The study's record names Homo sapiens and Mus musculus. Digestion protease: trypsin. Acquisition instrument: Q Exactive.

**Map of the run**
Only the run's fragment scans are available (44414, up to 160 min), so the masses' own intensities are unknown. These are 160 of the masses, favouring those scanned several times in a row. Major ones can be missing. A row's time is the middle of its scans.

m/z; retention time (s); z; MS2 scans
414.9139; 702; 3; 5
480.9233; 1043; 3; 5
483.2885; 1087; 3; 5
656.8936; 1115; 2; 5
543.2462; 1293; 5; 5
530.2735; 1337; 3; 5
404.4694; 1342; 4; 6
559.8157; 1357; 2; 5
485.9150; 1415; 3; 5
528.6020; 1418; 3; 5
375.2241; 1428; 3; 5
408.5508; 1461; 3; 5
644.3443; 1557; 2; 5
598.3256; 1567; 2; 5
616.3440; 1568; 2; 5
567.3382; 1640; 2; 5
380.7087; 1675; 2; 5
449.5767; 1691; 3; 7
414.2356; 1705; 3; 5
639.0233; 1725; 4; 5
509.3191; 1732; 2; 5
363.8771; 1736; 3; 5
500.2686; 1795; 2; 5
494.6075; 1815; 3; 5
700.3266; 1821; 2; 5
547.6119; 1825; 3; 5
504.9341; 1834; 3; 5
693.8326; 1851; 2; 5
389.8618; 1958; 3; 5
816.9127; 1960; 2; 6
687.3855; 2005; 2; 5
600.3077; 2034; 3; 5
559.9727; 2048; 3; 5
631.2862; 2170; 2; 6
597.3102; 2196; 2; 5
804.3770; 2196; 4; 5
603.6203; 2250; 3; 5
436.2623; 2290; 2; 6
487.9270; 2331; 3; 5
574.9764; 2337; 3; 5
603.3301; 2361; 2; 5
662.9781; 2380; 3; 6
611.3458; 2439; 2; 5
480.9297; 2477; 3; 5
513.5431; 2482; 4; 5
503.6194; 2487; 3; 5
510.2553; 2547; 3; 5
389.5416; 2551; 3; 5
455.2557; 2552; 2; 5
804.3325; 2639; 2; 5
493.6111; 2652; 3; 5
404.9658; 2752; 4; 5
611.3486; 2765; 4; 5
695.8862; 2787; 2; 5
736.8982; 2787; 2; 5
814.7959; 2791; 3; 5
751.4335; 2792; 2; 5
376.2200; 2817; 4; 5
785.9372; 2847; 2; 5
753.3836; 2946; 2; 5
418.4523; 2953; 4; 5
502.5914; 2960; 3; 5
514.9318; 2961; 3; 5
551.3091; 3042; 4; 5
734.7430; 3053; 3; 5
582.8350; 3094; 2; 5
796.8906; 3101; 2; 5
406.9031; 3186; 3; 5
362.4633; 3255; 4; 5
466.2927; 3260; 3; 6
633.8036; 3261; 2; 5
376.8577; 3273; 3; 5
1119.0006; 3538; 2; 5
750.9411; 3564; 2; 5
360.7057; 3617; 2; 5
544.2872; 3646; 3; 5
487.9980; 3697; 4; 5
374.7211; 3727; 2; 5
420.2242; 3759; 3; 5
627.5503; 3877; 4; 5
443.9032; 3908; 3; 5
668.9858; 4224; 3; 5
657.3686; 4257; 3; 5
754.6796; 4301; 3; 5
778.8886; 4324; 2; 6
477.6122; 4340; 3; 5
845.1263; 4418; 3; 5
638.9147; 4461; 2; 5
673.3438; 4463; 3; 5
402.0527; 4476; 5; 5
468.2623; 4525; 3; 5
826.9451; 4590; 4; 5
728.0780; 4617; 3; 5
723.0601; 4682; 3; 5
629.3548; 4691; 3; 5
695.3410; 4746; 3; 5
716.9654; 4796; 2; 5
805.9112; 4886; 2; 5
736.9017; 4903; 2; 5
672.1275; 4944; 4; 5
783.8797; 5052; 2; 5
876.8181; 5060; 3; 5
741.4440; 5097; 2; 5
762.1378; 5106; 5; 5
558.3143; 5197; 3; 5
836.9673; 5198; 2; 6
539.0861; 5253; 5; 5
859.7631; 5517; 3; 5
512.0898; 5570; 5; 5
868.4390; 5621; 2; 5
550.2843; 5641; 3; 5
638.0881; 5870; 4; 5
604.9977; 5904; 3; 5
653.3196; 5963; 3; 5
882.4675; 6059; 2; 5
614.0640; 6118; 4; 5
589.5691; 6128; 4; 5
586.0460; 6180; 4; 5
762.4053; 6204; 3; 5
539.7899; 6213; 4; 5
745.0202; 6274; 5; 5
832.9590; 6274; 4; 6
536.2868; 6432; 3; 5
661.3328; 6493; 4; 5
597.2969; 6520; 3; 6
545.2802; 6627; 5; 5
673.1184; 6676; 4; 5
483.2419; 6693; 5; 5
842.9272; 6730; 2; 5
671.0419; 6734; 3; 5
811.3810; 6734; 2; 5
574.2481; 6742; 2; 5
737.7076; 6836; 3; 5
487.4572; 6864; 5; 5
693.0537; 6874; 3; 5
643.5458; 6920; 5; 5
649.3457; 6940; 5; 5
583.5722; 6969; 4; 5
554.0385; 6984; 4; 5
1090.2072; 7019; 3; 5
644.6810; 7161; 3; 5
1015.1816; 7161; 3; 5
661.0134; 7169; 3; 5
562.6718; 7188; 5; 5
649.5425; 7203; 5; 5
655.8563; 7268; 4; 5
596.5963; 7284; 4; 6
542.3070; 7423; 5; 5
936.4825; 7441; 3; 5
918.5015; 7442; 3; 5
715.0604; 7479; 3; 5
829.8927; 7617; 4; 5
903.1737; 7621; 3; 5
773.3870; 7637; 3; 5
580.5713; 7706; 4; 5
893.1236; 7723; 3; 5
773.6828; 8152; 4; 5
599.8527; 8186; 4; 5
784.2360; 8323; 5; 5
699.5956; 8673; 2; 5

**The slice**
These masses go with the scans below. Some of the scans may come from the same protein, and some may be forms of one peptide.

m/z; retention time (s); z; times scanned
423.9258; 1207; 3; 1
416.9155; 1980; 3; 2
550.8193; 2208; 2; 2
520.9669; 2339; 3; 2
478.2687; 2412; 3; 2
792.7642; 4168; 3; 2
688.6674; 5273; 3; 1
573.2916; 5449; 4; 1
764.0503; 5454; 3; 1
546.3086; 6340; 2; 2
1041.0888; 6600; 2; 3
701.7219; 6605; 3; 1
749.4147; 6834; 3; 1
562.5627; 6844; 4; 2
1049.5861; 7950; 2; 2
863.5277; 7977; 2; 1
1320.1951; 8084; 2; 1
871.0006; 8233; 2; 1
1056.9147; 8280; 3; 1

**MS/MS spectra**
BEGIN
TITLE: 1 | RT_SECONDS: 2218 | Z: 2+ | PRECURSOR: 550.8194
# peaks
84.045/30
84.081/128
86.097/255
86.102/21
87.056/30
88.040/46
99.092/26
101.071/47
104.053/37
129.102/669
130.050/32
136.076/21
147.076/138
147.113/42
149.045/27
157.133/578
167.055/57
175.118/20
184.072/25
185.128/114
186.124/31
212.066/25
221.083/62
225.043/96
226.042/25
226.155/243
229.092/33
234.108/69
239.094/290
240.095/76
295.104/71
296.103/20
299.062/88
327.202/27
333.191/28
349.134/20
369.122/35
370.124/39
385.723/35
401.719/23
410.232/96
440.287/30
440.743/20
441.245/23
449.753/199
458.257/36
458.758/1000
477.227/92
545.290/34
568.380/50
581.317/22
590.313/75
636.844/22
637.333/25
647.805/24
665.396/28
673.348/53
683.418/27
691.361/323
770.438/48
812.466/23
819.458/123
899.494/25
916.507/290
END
Peak identities: 84.045 immonium Q-NH3; 84.081 immonium K-NH3; 86.097 immonium L/I; 88.040 immonium D; 101.071 immonium Q; 130.050 y1-NH3+; 147.076 y1+; 157.133 a2+; 185.128 b2+; 226.155 int PK; 234.108 y2+; 327.202 int PKT; 349.134 y3+; 401.719 y7-NH3++; 410.232 y7++; 440.287 int IPKT; 449.753 y8-H2O++; 458.257 int TLKD; 458.758 y8++; 477.227 y4+; 568.380 int PKTLK; 590.313 y5+; 673.348 y6-H2O+; 691.361 y6+; 819.458 y7+; 916.507 y8+
Rank 1: AIPKTLKDSQ (99%)

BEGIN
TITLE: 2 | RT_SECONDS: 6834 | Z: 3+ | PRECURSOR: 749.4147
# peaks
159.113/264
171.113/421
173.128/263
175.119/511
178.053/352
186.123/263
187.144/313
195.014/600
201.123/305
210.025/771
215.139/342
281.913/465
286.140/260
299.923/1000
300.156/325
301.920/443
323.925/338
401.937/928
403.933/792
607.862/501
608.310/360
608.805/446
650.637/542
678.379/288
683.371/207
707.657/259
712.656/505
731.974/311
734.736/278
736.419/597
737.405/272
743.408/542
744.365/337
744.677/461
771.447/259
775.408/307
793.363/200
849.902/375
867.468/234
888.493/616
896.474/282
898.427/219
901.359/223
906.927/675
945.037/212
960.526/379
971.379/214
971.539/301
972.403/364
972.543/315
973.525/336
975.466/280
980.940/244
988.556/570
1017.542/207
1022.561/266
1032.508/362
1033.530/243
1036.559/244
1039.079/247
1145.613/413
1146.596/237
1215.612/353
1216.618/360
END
Peak identities: 159.113 a2+; 175.119 y1+; 607.862 y10++; 736.419 y13++; 743.408 prec-H2O+++; 775.408 b7+; 867.468 y15++; 971.539 y8-NH3+; 972.543 y8-NH3+ isotope; 988.556 y8+; 1032.508 b10+; 1036.559 b19++; 1145.613 b11+
Rank 1: SVVARFDAGELITQRELVSR (90%)

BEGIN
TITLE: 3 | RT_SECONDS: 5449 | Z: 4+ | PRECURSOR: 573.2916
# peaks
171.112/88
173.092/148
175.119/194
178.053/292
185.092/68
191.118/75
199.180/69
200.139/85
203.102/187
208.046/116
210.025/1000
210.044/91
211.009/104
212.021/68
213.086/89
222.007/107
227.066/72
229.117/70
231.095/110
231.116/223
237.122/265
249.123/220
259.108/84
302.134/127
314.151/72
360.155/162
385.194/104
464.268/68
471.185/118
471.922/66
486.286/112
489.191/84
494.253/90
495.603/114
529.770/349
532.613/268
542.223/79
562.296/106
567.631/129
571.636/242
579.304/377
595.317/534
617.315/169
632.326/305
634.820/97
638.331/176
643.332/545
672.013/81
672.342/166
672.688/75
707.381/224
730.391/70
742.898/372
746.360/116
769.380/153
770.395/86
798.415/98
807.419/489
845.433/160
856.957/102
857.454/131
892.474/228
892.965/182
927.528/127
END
Peak identities: 171.112 int AV; 175.119 y1+; 200.139 int AK; 203.102 int TE-CO; 213.086 int TE-H2O; 229.117 int VE; 231.095 int TE; 249.123 a2+; 259.108 b2-H2O+; 302.134 int TEA; 360.155 b3-H2O+; 471.922 y12+++; 494.253 y8++; 495.603 y13+++; 529.770 y9++; 571.636 y15+++; 579.304 y10++; 595.317 y16+++; 634.820 y11-NH3++; 638.331 y17+++; 643.332 y11++; 672.013 y18+++; 672.342 y18+++ isotope; 707.381 y12++; 742.898 y13++; 798.415 y14-H2O++; 807.419 y14++; 856.957 y15++; 857.454 y15++ isotope; 892.474 y16++
Rank 1: EFTEAVEAKQVAQQEAERAR (99%)

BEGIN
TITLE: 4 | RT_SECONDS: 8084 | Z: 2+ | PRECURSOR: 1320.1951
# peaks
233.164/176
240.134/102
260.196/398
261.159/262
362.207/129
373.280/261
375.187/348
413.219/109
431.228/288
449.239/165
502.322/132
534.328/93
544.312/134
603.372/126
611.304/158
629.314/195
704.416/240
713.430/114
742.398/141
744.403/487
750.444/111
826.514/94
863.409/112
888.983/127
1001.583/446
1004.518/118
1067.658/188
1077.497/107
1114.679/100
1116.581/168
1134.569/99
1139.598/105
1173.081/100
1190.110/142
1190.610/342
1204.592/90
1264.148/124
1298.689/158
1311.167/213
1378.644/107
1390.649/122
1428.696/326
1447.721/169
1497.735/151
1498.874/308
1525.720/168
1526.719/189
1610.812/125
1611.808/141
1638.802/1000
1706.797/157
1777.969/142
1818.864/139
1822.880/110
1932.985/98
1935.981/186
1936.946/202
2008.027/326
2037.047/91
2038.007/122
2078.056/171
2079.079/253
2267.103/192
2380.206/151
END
Peak identities: 233.164 a2+; 260.196 y2+; 261.159 b2+; 362.207 b3+; 373.280 y3+; 431.228 b4-H2O+; 449.239 b4+; 502.322 y4+; 544.312 b5-H2O+; 603.372 y5+; 629.314 int PSITTE; 704.416 y6+; 863.409 b8+; 888.983 y15++; 1001.583 y9+; 1114.679 y10+; 1139.598 y20++; 1190.110 y21++; 1190.610 b21++; 1311.167 prec-H2O++; 1498.874 y13+; 1525.720 b13+; 1526.719 b13+ isotope; 1610.812 a14+; 1611.808 a14+ isotope; 1638.802 b14+; 1822.880 b16+; 1935.981 b17+; 2037.047 b18+; 2078.056 y18+; 2267.103 b20+; 2380.206 b21+
Rank 1: IFTSIGEDYDERVLPSITTEILK (99%)

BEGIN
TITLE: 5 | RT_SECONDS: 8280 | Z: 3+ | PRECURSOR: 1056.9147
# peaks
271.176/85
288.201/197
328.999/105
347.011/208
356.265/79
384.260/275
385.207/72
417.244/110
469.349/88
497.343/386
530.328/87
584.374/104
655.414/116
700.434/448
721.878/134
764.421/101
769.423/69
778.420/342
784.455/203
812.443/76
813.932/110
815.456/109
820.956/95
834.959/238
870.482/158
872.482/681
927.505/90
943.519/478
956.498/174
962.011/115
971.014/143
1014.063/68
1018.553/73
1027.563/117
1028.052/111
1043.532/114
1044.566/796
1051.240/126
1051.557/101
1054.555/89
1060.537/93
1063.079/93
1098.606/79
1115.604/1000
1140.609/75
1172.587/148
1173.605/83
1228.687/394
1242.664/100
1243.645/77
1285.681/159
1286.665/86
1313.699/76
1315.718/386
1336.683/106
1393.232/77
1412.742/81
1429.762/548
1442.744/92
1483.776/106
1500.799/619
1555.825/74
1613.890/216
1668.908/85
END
Peak identities: 271.176 b3+; 288.201 y2+; 356.265 a4+; 384.260 b4+; 385.207 int AAEL; 417.244 y3+; 469.349 a5+; 497.343 b5+; 530.328 y4+; 584.374 b6+; 655.414 b7+; 700.434 y6+; 721.878 b15++; 778.420 b16++; 784.455 b8+; 815.456 y7+; 834.959 b17++; 870.482 b18++; 872.482 y8+; 927.505 b19++; 943.519 y9+; 956.498 b10+; 962.011 b20-H2O++; 971.014 b20++; 1018.553 b21-H2O++; 1027.563 b21++; 1043.532 b11+; 1044.566 y10+; 1051.240 prec-NH3+++; 1054.555 b22-NH3++; 1063.079 b22++; 1098.606 y22-NH3++; 1115.604 y11+; 1140.609 b24-NH3++; 1228.687 y12+; 1242.664 b13+; 1313.699 b14+; 1315.718 y13+; 1336.683 y27++; 1393.232 y28++; 1412.742 y14-NH3+; 1429.762 y14+; 1442.744 b15+; 1483.776 y15-NH3+; 1500.799 y15+; 1555.825 b16+; 1613.890 y16+; 1668.908 b17+
Rank 1: KAAIISAEGDSKAAELIANSLATAGDGLIELR (90%)

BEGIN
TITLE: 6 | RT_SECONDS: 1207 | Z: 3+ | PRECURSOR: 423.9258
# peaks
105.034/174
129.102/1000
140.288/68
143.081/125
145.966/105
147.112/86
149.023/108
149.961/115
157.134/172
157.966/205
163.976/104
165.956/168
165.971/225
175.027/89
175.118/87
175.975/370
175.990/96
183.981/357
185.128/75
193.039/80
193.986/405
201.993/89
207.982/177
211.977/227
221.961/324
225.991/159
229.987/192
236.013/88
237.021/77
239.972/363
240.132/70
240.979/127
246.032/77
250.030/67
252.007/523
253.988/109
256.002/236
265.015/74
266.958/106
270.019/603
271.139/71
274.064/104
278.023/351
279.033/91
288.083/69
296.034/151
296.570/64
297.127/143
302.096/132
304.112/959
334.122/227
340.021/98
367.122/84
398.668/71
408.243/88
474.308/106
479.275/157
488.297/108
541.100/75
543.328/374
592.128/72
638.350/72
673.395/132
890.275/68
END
Peak identities: 129.102 y1-H2O+; 147.112 y1+; 157.134 a2+; 185.128 b2+; 408.243 y8++; 474.308 y4+; 479.275 y10++; 543.328 y11++; 673.395 y6+
Rank 1: ALKAAAAAQKQAK (90%)

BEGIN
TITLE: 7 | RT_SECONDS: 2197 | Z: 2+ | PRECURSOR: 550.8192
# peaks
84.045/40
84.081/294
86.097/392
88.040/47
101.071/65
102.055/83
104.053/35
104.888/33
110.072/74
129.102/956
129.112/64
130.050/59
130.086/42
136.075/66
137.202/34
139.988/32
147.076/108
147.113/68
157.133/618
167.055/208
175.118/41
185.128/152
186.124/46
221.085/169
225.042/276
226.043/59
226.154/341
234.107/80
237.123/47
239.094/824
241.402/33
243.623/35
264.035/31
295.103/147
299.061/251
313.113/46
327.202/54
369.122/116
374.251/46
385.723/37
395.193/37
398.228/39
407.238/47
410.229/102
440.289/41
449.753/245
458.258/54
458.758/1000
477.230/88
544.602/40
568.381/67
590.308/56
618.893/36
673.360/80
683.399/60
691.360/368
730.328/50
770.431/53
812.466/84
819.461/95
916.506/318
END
The same precursor as scan 1 and at about the same time. Shared peaks include scan 1's y2+, y4+, y5+, y6+, y7+, y7++, y8+ and y8++.
Peak identities: 84.045 immonium Q-NH3; 84.081 immonium K-NH3; 86.097 immonium L/I; 88.040 immonium D; 101.071 immonium Q; 130.050 y1-NH3+; 147.076 y1+; 157.133 a2+; 185.128 b2+; 226.154 int PK; 234.107 y2+; 327.202 int PKT; 410.229 y7++; 449.753 y8-H2O++; 458.258 int TLKD; 458.758 y8++; 477.230 y4+; 568.381 int PKTLK; 590.308 y5+; 673.360 y6-H2O+; 691.360 y6+; 819.461 y7+; 916.506 y8+
Rank 1: AIPKTLKDSQ (99%)

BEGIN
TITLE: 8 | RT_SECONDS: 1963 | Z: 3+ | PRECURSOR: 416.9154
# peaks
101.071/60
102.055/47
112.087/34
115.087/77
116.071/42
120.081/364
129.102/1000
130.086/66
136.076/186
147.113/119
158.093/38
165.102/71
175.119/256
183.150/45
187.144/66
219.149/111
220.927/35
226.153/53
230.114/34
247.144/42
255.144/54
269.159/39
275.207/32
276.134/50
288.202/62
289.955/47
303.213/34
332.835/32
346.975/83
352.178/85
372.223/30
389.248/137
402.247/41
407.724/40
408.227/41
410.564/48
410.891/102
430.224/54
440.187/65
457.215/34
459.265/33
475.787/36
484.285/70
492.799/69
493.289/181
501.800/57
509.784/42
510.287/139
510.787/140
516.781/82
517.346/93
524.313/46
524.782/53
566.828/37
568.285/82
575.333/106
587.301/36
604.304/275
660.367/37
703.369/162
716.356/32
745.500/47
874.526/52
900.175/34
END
Peak identities: 101.071 immonium Q; 102.055 immonium E; 120.081 immonium F; 129.102 y1-H2O+; 130.086 y1-NH3+; 147.113 y1+; 219.149 a2+; 247.144 b2+; 275.207 y2+; 492.799 y8-H2O++; 493.289 y8-NH3++; 501.800 y8++; 575.333 y9++; 874.526 y7+
Rank 1: VFQETQKLKK (99%)

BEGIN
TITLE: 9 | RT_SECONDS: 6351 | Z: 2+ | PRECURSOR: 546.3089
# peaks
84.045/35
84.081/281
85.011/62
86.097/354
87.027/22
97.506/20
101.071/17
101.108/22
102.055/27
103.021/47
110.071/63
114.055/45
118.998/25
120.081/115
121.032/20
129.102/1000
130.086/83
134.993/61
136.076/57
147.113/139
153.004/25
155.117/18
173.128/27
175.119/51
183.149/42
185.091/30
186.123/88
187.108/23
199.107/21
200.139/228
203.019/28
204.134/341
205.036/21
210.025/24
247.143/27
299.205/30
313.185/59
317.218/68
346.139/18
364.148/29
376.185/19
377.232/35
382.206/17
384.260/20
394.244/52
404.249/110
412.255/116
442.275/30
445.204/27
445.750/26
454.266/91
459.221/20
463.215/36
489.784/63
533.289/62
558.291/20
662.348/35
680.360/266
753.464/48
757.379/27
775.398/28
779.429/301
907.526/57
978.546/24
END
Peak identities: 84.045 immonium E-H2O; 84.081 immonium K-NH3; 86.097 immonium L/I; 101.108 immonium K; 102.055 immonium E; 114.055 b1+; 120.081 immonium F; 129.102 y1-H2O+; 130.086 y1-NH3+; 147.113 y1+; 185.091 b2+; 186.123 y2-H2O+; 187.108 y2-NH3+; 200.139 int AK; 204.134 y2+; 247.143 int VF; 299.205 y3-H2O+; 313.185 b3+; 317.218 y3+; 346.139 int FES-H2O; 364.148 int FES; 376.185 int VFE; 384.260 a4+; 394.244 b4-H2O+; 404.249 y4+; 412.255 b4+; 445.750 y8-NH3++; 454.266 y8++; 463.215 int VFES; 489.784 y9++; 533.289 y5+; 662.348 y6-H2O+; 680.360 y6+; 775.398 b7+; 779.429 y7+; 907.526 y8+
Rank 1: (ac)-AAKVFESIGK (99%)

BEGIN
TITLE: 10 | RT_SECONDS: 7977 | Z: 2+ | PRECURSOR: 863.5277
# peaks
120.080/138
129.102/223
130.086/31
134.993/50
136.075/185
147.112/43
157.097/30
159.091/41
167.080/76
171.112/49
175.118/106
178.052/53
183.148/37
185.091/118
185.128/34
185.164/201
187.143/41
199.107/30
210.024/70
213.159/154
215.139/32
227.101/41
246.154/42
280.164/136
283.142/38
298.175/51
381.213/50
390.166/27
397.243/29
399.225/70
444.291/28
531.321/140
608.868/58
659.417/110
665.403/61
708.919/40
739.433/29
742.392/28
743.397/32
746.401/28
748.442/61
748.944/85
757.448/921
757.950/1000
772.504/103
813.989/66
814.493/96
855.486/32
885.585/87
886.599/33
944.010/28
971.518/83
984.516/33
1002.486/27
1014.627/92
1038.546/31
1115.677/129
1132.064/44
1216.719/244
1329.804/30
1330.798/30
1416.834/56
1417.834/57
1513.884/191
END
Peak identities: 157.097 int PS-CO; 167.080 int PS-H2O; 171.112 int VA; 175.118 y1+; 185.091 int PS; 185.164 a2+; 187.143 int IT-CO; 213.159 b2+; 215.139 int IT; 246.154 y2+; 280.164 int LPS-H2O; 298.175 int LPS; 397.243 b4+; 399.225 int PSIT; 444.291 y4+; 531.321 y5+; 608.868 y11++; 659.417 y6+; 665.403 y12++; 708.919 y13++; 748.442 y14-H2O++; 748.944 y14-H2O++ isotope; 757.448 y14++; 757.950 y14++ isotope; 772.504 y7+; 813.989 y15++; 814.493 y15++ isotope; 885.585 y8+; 1014.627 y9+; 1115.677 y10+; 1216.719 y11+; 1329.804 y12+; 1330.798 y12+ isotope; 1416.834 y13+; 1417.834 y13+ isotope; 1513.884 y14+
Rank 1: VLPSITTEILKSVVAR (99%)

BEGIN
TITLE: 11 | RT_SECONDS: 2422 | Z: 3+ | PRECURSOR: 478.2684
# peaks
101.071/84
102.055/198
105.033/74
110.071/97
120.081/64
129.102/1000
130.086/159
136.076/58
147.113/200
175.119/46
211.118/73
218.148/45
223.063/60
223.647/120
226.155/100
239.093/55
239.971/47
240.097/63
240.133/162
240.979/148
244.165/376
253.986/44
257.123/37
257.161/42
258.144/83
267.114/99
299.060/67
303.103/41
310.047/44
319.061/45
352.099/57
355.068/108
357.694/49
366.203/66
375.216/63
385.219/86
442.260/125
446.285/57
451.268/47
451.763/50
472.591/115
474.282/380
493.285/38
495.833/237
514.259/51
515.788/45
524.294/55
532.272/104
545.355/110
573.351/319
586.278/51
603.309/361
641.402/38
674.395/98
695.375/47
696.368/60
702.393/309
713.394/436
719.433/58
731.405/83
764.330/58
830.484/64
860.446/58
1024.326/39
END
Peak identities: 101.071 immonium Q; 102.055 immonium E; 120.081 immonium F; 129.102 y1-H2O+; 130.086 y1-NH3+; 147.113 y1+; 211.118 b2-NH3+; 257.123 int QQ; 257.161 y2-H2O+; 258.144 y2-NH3+; 357.694 y6-NH3++; 366.203 y6++; 375.216 b3+; 385.219 y3-H2O+; 442.260 b8-H2O++; 446.285 a4+; 451.268 b8++; 472.591 prec-NH3+++; 474.282 b4+; 514.259 y4-H2O+; 515.788 b9++; 532.272 y4+; 545.355 a5+; 573.351 b5+; 586.278 y5-NH3+; 603.309 y5+; 674.395 a6+; 702.393 b6+; 713.394 y6-H2O+; 731.405 y6+; 830.484 b7+; 860.446 y7+
Rank 1: ARFVVEKAEQQK (99%)

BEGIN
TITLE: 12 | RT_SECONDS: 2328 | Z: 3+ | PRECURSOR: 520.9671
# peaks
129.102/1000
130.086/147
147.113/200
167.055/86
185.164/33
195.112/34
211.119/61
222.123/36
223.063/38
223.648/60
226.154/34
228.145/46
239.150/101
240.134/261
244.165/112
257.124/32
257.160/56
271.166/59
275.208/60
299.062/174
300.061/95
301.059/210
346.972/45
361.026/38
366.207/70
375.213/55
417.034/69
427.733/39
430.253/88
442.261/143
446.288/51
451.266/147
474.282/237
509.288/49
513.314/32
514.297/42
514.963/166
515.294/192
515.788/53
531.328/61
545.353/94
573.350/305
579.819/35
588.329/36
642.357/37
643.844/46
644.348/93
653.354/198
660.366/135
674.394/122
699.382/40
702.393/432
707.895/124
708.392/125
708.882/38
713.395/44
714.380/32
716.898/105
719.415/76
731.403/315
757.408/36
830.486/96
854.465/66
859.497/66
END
Against scan 11, this peptide measures about 128.10 Da heavier. Shared peaks include scan 11's b3+, b4+, b5+, b6+, b7+, b8++, b9++ and y1+. Shifted by that mass, divided by the ion's charge: that scan's y4+ to 660.366 (y5+ here), y5+ to 731.403 (y6+ here), y6+ to 859.497 (y7+ here), y6++ to 430.253 (y7++ here).
Peak identities: 129.102 y1-H2O+; 130.086 y1-NH3+; 147.113 y1+; 211.119 b2-NH3+; 228.145 b2+; 257.124 int QQ; 257.160 int QK; 275.208 y2+; 366.207 y6++; 375.213 b3+; 430.253 y7++; 442.261 b8-H2O++; 446.288 a4+; 451.266 b8++; 474.282 b4+; 513.314 y4-H2O+; 514.297 y4-NH3+; 514.963 prec-H2O+++; 515.294 prec-NH3+++; 515.788 b9++; 531.328 y4+; 545.353 a5+; 573.350 b5+; 579.819 b10++; 642.357 y5-H2O+; 643.844 b11++; 660.366 y5+; 674.394 a6+; 699.382 b12-NH3++; 702.393 b6+; 707.895 b12++; 708.392 b12++ isotope; 713.395 y6-H2O+; 714.380 y6-NH3+; 731.403 y6+; 830.486 b7+; 859.497 y7+
Rank 1: ARFVVEKAEQQKK (99%)

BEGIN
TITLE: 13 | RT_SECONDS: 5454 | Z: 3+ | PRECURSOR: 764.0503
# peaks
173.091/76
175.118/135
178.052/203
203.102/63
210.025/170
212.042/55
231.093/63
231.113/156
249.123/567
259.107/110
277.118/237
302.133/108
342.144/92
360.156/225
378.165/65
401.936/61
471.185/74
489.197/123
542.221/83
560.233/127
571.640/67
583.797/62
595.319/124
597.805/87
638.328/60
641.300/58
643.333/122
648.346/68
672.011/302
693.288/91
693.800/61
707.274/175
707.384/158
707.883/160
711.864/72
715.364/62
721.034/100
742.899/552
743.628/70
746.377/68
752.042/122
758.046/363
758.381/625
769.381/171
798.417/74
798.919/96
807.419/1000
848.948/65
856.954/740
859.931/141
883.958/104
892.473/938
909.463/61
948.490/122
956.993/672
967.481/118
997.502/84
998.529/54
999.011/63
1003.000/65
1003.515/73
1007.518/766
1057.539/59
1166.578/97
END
The same neutral mass as scan 3, at another charge and at about the same time. Recurring here: that scan's y11++, y12++, y13++, y14++, y15++, y16++, y17+++ and y18+++.
Peak identities: 175.118 y1+; 249.123 a2+; 259.107 b2-H2O+; 277.118 b2+; 302.133 int TEA; 360.156 b3-H2O+; 378.165 b3+; 489.197 b4-H2O+; 560.233 b5-H2O+; 638.328 y17+++; 643.333 y11++; 672.011 y18+++; 707.384 y12++; 707.883 y12++ isotope; 721.034 y19+++; 742.899 y13++; 758.046 prec-H2O+++; 758.381 prec-NH3+++; 798.417 y14-H2O++; 798.919 y14-H2O++ isotope; 807.419 y14++; 856.954 y15++; 883.958 y16-NH3++; 892.473 y16++; 956.993 y17++; 999.011 y18-NH3++; 1007.518 y18++
Rank 1: EFTEAVEAKQVAQQEAERAR (90%)

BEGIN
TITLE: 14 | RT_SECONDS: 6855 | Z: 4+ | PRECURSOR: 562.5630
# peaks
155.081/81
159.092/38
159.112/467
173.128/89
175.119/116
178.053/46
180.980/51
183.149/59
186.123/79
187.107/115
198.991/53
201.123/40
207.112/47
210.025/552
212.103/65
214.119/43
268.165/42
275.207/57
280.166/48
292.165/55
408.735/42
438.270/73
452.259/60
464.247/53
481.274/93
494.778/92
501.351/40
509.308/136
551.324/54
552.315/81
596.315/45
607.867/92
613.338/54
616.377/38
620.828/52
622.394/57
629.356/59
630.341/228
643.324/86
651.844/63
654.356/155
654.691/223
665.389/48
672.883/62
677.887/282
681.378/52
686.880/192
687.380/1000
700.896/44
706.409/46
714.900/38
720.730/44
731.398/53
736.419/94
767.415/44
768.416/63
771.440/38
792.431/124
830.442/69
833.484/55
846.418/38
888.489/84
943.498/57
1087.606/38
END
Peak identities: 159.112 a2+; 175.119 y1+; 187.107 b2+; 268.165 b3-H2O+; 494.778 y8++; 551.324 y9++; 607.867 y10++; 620.828 b12-H2O++; 654.356 y17+++; 654.691 y17+++ isotope; 687.380 y18+++; 700.896 y12++; 736.419 y13++; 943.498 b17++
Rank 1: SVVARFDAGELITQRELVSR as its M+1 isotope (90%)

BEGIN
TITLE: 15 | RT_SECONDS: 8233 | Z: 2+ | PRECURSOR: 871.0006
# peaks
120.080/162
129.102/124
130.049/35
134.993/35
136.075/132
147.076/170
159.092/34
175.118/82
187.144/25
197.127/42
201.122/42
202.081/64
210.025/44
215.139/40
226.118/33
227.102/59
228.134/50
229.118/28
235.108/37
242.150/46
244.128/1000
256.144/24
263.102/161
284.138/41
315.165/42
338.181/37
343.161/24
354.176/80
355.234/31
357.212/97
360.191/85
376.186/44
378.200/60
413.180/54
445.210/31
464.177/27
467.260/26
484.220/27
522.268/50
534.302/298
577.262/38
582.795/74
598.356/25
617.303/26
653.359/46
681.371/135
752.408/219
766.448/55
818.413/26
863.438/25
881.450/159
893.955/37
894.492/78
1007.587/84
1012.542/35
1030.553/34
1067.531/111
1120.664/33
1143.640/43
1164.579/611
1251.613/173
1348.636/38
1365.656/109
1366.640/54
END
Peak identities: 130.049 y1-NH3+; 136.075 immonium Y; 147.076 y1+; 187.144 a2+; 197.127 b2-H2O+; 215.139 b2+; 226.118 y2-H2O+; 227.102 y2-NH3+; 244.128 y2+; 315.165 int QSV; 354.176 int PAGQ; 355.234 int LLQ; 357.212 y3+; 360.191 b3-H2O+; 378.200 b3+; 467.260 y4-H2O+; 598.356 y5+; 1007.587 y9-H2O+; 1012.542 b10-H2O+; 1030.553 b10+; 1143.640 b11+
Rank 1: ITYLPAGQSVLLQLPQ (90%)

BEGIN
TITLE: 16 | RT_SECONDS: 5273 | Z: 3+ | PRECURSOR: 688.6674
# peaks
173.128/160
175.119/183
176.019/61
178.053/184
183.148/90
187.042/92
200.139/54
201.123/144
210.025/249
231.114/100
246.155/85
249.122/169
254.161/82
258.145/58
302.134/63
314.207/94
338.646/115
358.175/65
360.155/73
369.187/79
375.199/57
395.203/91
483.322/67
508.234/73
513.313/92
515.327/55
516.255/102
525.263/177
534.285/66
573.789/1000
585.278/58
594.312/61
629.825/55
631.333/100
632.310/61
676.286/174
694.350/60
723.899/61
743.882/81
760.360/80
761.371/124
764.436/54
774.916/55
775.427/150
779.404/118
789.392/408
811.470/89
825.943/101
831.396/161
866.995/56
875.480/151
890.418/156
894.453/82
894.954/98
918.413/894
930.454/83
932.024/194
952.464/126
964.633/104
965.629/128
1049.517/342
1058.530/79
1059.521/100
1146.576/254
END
Relative to scan 13, this peptide measures about 226.15 Da lighter. Shared peaks include that scan's y1+. Shifted by that mass, divided by the ion's charge: that scan's y12++ to 594.312 (y10++ here), y13++ to 629.825 (y11++ here), y14++ to 694.350 (y12++ here), y15++ to 743.882 (y13++ here), y16++ to 779.404 (y14++ here).
Peak identities: 175.119 y1+; 249.122 a2+; 358.175 y3-NH3+; 360.155 b3-H2O+; 375.199 y3+; 594.312 y10++; 629.825 y11++; 632.310 y5+; 694.350 y12++; 743.882 y13++; 760.360 y6+; 779.404 y14++; 831.396 y7+; 894.453 y16++; 894.954 y16++ isotope; 930.454 y8+; 1059.521 y9+
Rank 1: EFTEAVEAKQ(deam)VAQQEAER (98%)

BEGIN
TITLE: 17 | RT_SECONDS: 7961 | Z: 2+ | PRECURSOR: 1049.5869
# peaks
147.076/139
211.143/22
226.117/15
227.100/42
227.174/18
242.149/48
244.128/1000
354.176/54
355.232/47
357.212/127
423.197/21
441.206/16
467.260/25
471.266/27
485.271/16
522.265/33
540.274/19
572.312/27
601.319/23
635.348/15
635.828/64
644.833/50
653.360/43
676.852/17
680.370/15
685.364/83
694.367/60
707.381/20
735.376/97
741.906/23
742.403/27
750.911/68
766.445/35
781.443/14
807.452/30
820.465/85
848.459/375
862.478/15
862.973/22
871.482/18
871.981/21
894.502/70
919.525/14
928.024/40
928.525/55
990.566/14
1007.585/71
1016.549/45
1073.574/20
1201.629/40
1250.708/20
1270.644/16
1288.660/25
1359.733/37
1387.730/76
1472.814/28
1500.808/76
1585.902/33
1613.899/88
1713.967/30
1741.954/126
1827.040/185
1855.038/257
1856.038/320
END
Relative to scan 15, the neutral mass is about 357.17 Da heavier. Shared peaks include scan 15's y1+, y2+ and y3+. Shifted by that mass: that scan's b2+ to 572.312 (b5+ here), b3+ to 735.376 (b6+ here), b10+ to 1387.730 (b13+ here), b11+ to 1500.808 (b14+ here).
Peak identities: 147.076 y1+; 211.143 int LP; 226.117 y2-H2O+; 227.100 y2-NH3+; 227.174 int LL; 242.149 int LQ; 244.128 y2+; 354.176 int PAGQ; 355.232 int LLQ; 357.212 y3+; 441.206 int PAGQS; 467.260 y4-H2O+; 471.266 b4+; 485.271 y4+; 540.274 int PAGQSV; 572.312 b5+; 601.319 b11++; 635.828 b12-H2O++; 644.833 b12++; 685.364 b13-H2O++; 694.367 b13++; 707.381 a6+; 735.376 b6+; 741.906 b14-H2O++; 742.403 b14-NH3++; 750.911 b14++; 807.452 b15++; 820.465 a7+; 848.459 b7+; 862.478 b16-H2O++; 862.973 b16-NH3++; 871.482 b16++; 871.981 b16++ isotope; 928.024 b17++; 928.525 b17++ isotope; 1007.585 y9-H2O+; 1016.549 b9+; 1073.574 b10+; 1201.629 b11+; 1250.708 y12+; 1270.644 b12-H2O+; 1288.660 b12+; 1359.733 a13+; 1387.730 b13+; 1472.814 a14+; 1500.808 b14+; 1585.902 a15+; 1613.899 b15+; 1713.967 a16+; 1741.954 b16+; 1827.040 a17+; 1855.038 b17+; 1856.038 b17+ isotope
Rank 1: SRNITYLPAGQSVLLQLPQ (70%); SNRITYLPAGQSVLLQLPQ (25%)
The peaks leave doubt about the order of one residue pair.

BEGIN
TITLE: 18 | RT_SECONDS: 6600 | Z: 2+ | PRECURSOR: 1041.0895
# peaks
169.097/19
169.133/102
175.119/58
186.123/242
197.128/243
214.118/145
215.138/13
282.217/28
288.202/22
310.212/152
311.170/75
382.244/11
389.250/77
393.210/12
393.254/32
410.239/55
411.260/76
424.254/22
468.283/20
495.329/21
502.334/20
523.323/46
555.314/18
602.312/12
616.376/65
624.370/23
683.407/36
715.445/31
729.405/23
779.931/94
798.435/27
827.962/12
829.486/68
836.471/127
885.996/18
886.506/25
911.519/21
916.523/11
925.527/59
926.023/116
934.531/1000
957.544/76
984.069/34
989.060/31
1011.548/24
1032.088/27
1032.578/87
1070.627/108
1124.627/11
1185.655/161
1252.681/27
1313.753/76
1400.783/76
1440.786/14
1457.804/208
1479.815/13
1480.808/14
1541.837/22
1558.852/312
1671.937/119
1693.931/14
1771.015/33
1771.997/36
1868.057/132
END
Peak identities: 169.133 int VP-CO; 175.119 y1+; 186.123 a2+; 197.128 int VP; 214.118 b2+; 215.138 int IT; 288.202 y2+; 310.212 int PVI; 311.170 b3+; 382.244 a4+; 389.250 y3+; 393.210 b4-NH3+; 410.239 b4+; 411.260 int PVIT; 468.283 int PVITG; 495.329 a5+; 502.334 y4+; 523.323 b5+; 555.314 int PVITGS; 616.376 y5+; 624.370 b6+; 715.445 y6+; 729.405 y13++; 779.931 y14++; 827.962 y15-NH3++; 829.486 y7+; 836.471 y15++; 925.527 y17-H2O++; 926.023 y17-NH3++; 934.531 y17++; 957.544 y8+; 984.069 y18++; 1011.548 b10+; 1032.088 prec-H2O++; 1032.578 prec-NH3++; 1070.627 y9+; 1124.627 b11+; 1185.655 y10+; 1252.681 b12+; 1313.753 y11+; 1400.783 y12+; 1440.786 y13-NH3+; 1457.804 y13+; 1541.837 y14-NH3+; 1558.852 y14+; 1671.937 y15+; 1771.015 y16+; 1868.057 y17+
Rank 1: NVPVITGSKDLQNVNITLR (99%)

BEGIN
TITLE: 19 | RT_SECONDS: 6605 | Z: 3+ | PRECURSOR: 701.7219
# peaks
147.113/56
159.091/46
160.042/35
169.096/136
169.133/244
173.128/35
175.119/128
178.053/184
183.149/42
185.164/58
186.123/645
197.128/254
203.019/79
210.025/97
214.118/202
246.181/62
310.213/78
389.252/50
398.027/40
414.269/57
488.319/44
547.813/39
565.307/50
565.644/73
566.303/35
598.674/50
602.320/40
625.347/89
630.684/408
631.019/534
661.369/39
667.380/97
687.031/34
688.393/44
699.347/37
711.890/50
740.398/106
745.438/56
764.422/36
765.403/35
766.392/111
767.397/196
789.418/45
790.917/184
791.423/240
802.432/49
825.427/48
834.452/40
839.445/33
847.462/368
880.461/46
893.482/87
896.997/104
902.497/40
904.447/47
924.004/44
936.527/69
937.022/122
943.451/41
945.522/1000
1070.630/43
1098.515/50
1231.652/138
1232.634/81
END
Relative to scan 18, this peptide measures about 21.98 Da heavier. Shared peaks include that scan's b2+, y1+, y3+ and y9+. Shifted by that mass, divided by the ion's charge: that scan's y13++ to 740.398, y14++ to 790.917, y15++ to 847.462, y17++ to 945.522.
Peak identities: 169.133 int VP-CO; 175.119 y1+; 186.123 a2+; 197.128 int VP; 214.118 b2+; 310.213 int PVI; 389.252 y3+; 630.684 y17+++; 631.019 y17+++ isotope; 711.890 y12++; 740.398 y13++; 790.917 y14++; 791.423 y14++ isotope; 847.462 y15++; 896.997 y16++; 936.527 y17-H2O++; 937.022 y17-H2O++ isotope; 945.522 y17++; 1070.630 y9+
Rank 1: NVPVITGSKDLQNVNITLR and a sodium ion in place of a proton (+21.982 Da), position not fixed by the fragments (90%)

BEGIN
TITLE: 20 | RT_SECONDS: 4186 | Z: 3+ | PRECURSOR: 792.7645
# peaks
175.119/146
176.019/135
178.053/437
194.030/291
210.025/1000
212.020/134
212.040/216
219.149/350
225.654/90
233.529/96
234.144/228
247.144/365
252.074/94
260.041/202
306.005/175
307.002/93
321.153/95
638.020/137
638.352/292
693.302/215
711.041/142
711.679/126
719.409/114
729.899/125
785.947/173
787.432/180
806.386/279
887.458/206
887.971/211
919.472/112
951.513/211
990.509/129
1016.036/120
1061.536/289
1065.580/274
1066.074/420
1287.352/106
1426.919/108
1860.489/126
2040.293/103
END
Peak identities: 219.149 a2+; 234.144 y2+; 247.144 b2+; 693.302 y7+; 785.947 b14++; 787.432 y15++; 806.386 y8+; 887.458 y17++; 919.472 y9+; 951.513 y18++; 990.509 y10+; 1016.036 y19++; 1061.536 y11+; 1065.580 y20++; 1066.074 y20++ isotope
Rank 1: FVVEKAEQQKKAAIISAEGDSK (99%)

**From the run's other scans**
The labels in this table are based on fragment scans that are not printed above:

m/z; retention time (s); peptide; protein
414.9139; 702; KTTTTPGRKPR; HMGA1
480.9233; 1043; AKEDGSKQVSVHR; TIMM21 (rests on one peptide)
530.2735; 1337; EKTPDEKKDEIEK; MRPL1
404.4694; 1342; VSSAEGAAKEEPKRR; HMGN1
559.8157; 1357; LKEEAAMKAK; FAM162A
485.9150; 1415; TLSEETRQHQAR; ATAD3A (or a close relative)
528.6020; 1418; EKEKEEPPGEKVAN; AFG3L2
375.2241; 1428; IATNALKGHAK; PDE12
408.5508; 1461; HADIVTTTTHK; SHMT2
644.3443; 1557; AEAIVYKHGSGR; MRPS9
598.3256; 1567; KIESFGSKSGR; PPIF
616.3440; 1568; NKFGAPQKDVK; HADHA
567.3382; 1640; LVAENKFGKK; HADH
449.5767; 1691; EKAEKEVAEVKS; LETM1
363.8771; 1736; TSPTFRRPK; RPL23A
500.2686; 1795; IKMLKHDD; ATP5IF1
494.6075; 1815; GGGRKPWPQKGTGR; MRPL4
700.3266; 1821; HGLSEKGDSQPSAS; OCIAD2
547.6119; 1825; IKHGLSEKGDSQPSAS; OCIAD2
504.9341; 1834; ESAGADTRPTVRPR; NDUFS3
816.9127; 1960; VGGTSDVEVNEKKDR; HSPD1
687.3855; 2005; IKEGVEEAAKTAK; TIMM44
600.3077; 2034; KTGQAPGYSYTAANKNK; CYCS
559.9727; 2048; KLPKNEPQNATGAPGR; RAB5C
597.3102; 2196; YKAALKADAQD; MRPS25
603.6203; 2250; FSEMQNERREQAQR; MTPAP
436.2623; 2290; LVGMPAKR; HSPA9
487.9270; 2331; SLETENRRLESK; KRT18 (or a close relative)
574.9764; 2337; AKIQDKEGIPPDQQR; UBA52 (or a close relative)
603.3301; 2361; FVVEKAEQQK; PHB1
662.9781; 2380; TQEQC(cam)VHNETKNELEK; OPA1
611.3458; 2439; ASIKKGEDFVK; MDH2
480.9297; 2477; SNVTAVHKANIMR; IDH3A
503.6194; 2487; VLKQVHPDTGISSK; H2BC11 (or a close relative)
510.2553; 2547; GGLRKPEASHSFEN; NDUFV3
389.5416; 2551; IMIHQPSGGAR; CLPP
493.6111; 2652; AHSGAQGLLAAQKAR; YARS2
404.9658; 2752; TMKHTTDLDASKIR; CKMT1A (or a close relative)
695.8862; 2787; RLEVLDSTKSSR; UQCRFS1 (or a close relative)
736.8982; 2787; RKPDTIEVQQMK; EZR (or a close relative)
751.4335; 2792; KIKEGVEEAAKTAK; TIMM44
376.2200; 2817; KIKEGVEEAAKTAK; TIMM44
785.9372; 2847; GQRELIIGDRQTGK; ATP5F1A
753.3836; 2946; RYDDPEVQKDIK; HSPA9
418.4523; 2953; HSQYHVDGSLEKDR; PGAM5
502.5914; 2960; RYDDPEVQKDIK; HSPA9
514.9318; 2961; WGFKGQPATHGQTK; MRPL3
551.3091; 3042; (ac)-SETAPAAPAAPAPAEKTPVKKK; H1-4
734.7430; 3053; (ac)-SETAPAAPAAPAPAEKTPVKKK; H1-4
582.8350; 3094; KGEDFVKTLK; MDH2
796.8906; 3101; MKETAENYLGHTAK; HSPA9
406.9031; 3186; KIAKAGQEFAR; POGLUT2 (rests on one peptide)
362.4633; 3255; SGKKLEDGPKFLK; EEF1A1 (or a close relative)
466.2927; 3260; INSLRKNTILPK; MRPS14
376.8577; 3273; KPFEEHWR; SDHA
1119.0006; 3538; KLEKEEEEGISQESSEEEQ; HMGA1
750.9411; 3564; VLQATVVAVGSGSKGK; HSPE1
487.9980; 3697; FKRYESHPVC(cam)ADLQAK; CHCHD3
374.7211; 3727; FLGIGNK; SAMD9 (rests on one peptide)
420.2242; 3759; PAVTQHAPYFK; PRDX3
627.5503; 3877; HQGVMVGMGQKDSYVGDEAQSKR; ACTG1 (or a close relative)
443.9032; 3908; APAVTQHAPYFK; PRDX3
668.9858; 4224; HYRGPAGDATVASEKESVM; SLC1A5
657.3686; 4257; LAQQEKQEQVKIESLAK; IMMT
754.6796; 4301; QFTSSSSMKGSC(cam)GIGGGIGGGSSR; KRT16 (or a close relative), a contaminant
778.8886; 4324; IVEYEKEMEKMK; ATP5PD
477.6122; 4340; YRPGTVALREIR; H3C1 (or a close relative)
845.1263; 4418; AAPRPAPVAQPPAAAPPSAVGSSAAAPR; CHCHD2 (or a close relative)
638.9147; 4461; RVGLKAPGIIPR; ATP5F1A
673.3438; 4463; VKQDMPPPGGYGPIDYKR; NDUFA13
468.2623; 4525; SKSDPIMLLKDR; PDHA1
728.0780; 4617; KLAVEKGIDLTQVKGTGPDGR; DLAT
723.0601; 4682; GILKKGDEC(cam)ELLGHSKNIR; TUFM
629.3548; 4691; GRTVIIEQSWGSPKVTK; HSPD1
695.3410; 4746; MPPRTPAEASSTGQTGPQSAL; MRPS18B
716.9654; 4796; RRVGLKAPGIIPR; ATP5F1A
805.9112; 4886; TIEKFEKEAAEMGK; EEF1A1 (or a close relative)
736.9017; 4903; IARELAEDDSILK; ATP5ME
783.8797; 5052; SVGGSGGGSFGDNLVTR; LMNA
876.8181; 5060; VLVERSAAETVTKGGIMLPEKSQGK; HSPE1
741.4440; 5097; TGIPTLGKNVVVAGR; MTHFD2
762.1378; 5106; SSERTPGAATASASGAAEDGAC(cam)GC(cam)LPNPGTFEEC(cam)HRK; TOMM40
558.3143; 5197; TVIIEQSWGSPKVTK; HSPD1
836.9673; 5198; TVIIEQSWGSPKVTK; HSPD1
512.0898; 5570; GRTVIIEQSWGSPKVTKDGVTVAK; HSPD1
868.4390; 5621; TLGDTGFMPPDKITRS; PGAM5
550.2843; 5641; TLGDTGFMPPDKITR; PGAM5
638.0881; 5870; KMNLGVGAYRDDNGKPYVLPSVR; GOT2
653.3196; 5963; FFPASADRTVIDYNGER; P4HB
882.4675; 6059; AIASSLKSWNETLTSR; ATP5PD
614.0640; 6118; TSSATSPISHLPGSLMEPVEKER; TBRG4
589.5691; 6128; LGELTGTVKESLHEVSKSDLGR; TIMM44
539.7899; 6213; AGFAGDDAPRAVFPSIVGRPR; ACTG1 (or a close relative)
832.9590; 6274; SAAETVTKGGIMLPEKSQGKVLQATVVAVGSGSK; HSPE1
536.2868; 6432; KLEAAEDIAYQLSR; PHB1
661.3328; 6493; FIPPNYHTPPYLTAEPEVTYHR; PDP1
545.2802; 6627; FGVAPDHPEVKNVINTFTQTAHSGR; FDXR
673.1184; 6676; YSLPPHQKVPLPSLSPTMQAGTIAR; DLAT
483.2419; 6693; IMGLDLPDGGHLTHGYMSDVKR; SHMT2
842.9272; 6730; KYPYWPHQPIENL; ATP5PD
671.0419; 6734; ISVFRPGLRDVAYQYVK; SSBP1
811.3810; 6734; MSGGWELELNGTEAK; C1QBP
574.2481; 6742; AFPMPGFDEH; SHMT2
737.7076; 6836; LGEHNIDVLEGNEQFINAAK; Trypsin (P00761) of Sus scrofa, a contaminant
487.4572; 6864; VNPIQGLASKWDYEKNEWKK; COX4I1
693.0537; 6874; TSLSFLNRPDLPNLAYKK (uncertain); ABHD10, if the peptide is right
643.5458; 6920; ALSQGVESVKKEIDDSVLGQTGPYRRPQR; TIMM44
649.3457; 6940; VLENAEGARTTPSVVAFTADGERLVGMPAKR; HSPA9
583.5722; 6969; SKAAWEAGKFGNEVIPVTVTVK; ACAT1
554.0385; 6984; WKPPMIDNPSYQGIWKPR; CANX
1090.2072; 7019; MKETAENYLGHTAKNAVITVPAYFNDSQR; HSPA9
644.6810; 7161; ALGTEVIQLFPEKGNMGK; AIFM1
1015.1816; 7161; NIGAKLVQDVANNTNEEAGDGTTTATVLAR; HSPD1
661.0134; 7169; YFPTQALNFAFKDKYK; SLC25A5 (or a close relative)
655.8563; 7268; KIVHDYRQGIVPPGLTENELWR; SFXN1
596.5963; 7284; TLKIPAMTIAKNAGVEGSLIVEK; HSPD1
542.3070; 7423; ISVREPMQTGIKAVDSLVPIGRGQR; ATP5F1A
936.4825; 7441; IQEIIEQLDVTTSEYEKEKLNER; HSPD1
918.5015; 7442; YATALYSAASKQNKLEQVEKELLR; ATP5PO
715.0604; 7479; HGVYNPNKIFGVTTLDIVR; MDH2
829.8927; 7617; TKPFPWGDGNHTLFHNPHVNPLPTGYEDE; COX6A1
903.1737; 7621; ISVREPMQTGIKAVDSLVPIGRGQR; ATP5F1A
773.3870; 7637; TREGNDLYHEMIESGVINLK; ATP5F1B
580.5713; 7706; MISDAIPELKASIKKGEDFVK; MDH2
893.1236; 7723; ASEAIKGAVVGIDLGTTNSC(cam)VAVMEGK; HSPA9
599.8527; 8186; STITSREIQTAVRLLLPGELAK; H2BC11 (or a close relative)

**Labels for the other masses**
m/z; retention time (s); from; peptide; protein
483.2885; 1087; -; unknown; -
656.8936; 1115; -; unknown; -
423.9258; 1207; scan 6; ALKAAAAAQKQAK; MRPS15
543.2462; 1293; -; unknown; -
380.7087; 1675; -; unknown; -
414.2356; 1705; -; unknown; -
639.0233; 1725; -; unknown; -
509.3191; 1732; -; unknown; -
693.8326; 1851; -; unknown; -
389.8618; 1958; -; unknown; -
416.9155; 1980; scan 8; VFQETQKLKK; MRPS15
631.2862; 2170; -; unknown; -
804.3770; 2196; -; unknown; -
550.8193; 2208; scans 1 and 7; AIPKTLKDSQ; MRPS15
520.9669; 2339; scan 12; ARFVVEKAEQQKK; PHB1
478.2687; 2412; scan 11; ARFVVEKAEQQK; PHB1
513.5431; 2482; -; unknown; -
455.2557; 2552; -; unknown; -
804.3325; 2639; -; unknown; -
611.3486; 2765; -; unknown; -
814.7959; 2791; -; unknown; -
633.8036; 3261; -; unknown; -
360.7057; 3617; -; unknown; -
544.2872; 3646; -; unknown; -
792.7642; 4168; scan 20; FVVEKAEQQKKAAIISAEGDSK; PHB1
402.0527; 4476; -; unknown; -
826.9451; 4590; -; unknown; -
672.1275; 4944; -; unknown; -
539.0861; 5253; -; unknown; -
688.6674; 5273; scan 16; EFTEAVEAKQ(deam)VAQQEAER; PHB1
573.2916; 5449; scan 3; EFTEAVEAKQVAQQEAERAR; PHB1
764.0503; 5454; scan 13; EFTEAVEAKQVAQQEAERAR; PHB1
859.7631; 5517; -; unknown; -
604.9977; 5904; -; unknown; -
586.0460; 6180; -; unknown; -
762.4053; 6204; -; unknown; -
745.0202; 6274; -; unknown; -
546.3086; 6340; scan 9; (ac)-AAKVFESIGK; PHB1
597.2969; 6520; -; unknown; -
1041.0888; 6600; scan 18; NVPVITGSKDLQNVNITLR; PHB1
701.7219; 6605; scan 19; NVPVITGSKDLQNVNITLR with a sodium ion in place of a proton (+21.982 Da) (unlocalised); PHB1
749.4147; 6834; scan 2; SVVARFDAGELITQRELVSR; PHB1
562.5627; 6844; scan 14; SVVARFDAGELITQRELVSR as its M+1 isotope; PHB1
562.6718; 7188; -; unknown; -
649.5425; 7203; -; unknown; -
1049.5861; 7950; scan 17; SRNITYLPAGQSVLLQLPQ (uncertain); PHB1, if the peptide is right
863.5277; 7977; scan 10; VLPSITTEILKSVVAR; PHB1
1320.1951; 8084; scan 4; IFTSIGEDYDERVLPSITTEILK; PHB1
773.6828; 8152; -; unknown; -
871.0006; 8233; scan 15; ITYLPAGQSVLLQLPQ; PHB1
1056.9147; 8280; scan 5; KAAIISAEGDSKAAELIANSLATAGDGLIELR; PHB1
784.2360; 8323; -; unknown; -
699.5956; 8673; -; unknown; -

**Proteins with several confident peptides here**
- Scans 1, 6, 7 and 8: 3 peptides of Small ribosomal subunit protein uS15m (MRPS15, P82914). These scans cover residues 213-222, 226-238 and 248-257 of its 257 residues.
- Scans 2, 3, 4, 5, 9, 10, 11, 12, 13, 14, 15, 16, 18, 19 and 20: 12 peptides of Prohibitin 1 (PHB1, P35232). These scans cover residues 2-11, 75-93, 106-148, 178-239 and 257-272 of its 272 residues. Scan 17 may belong here too.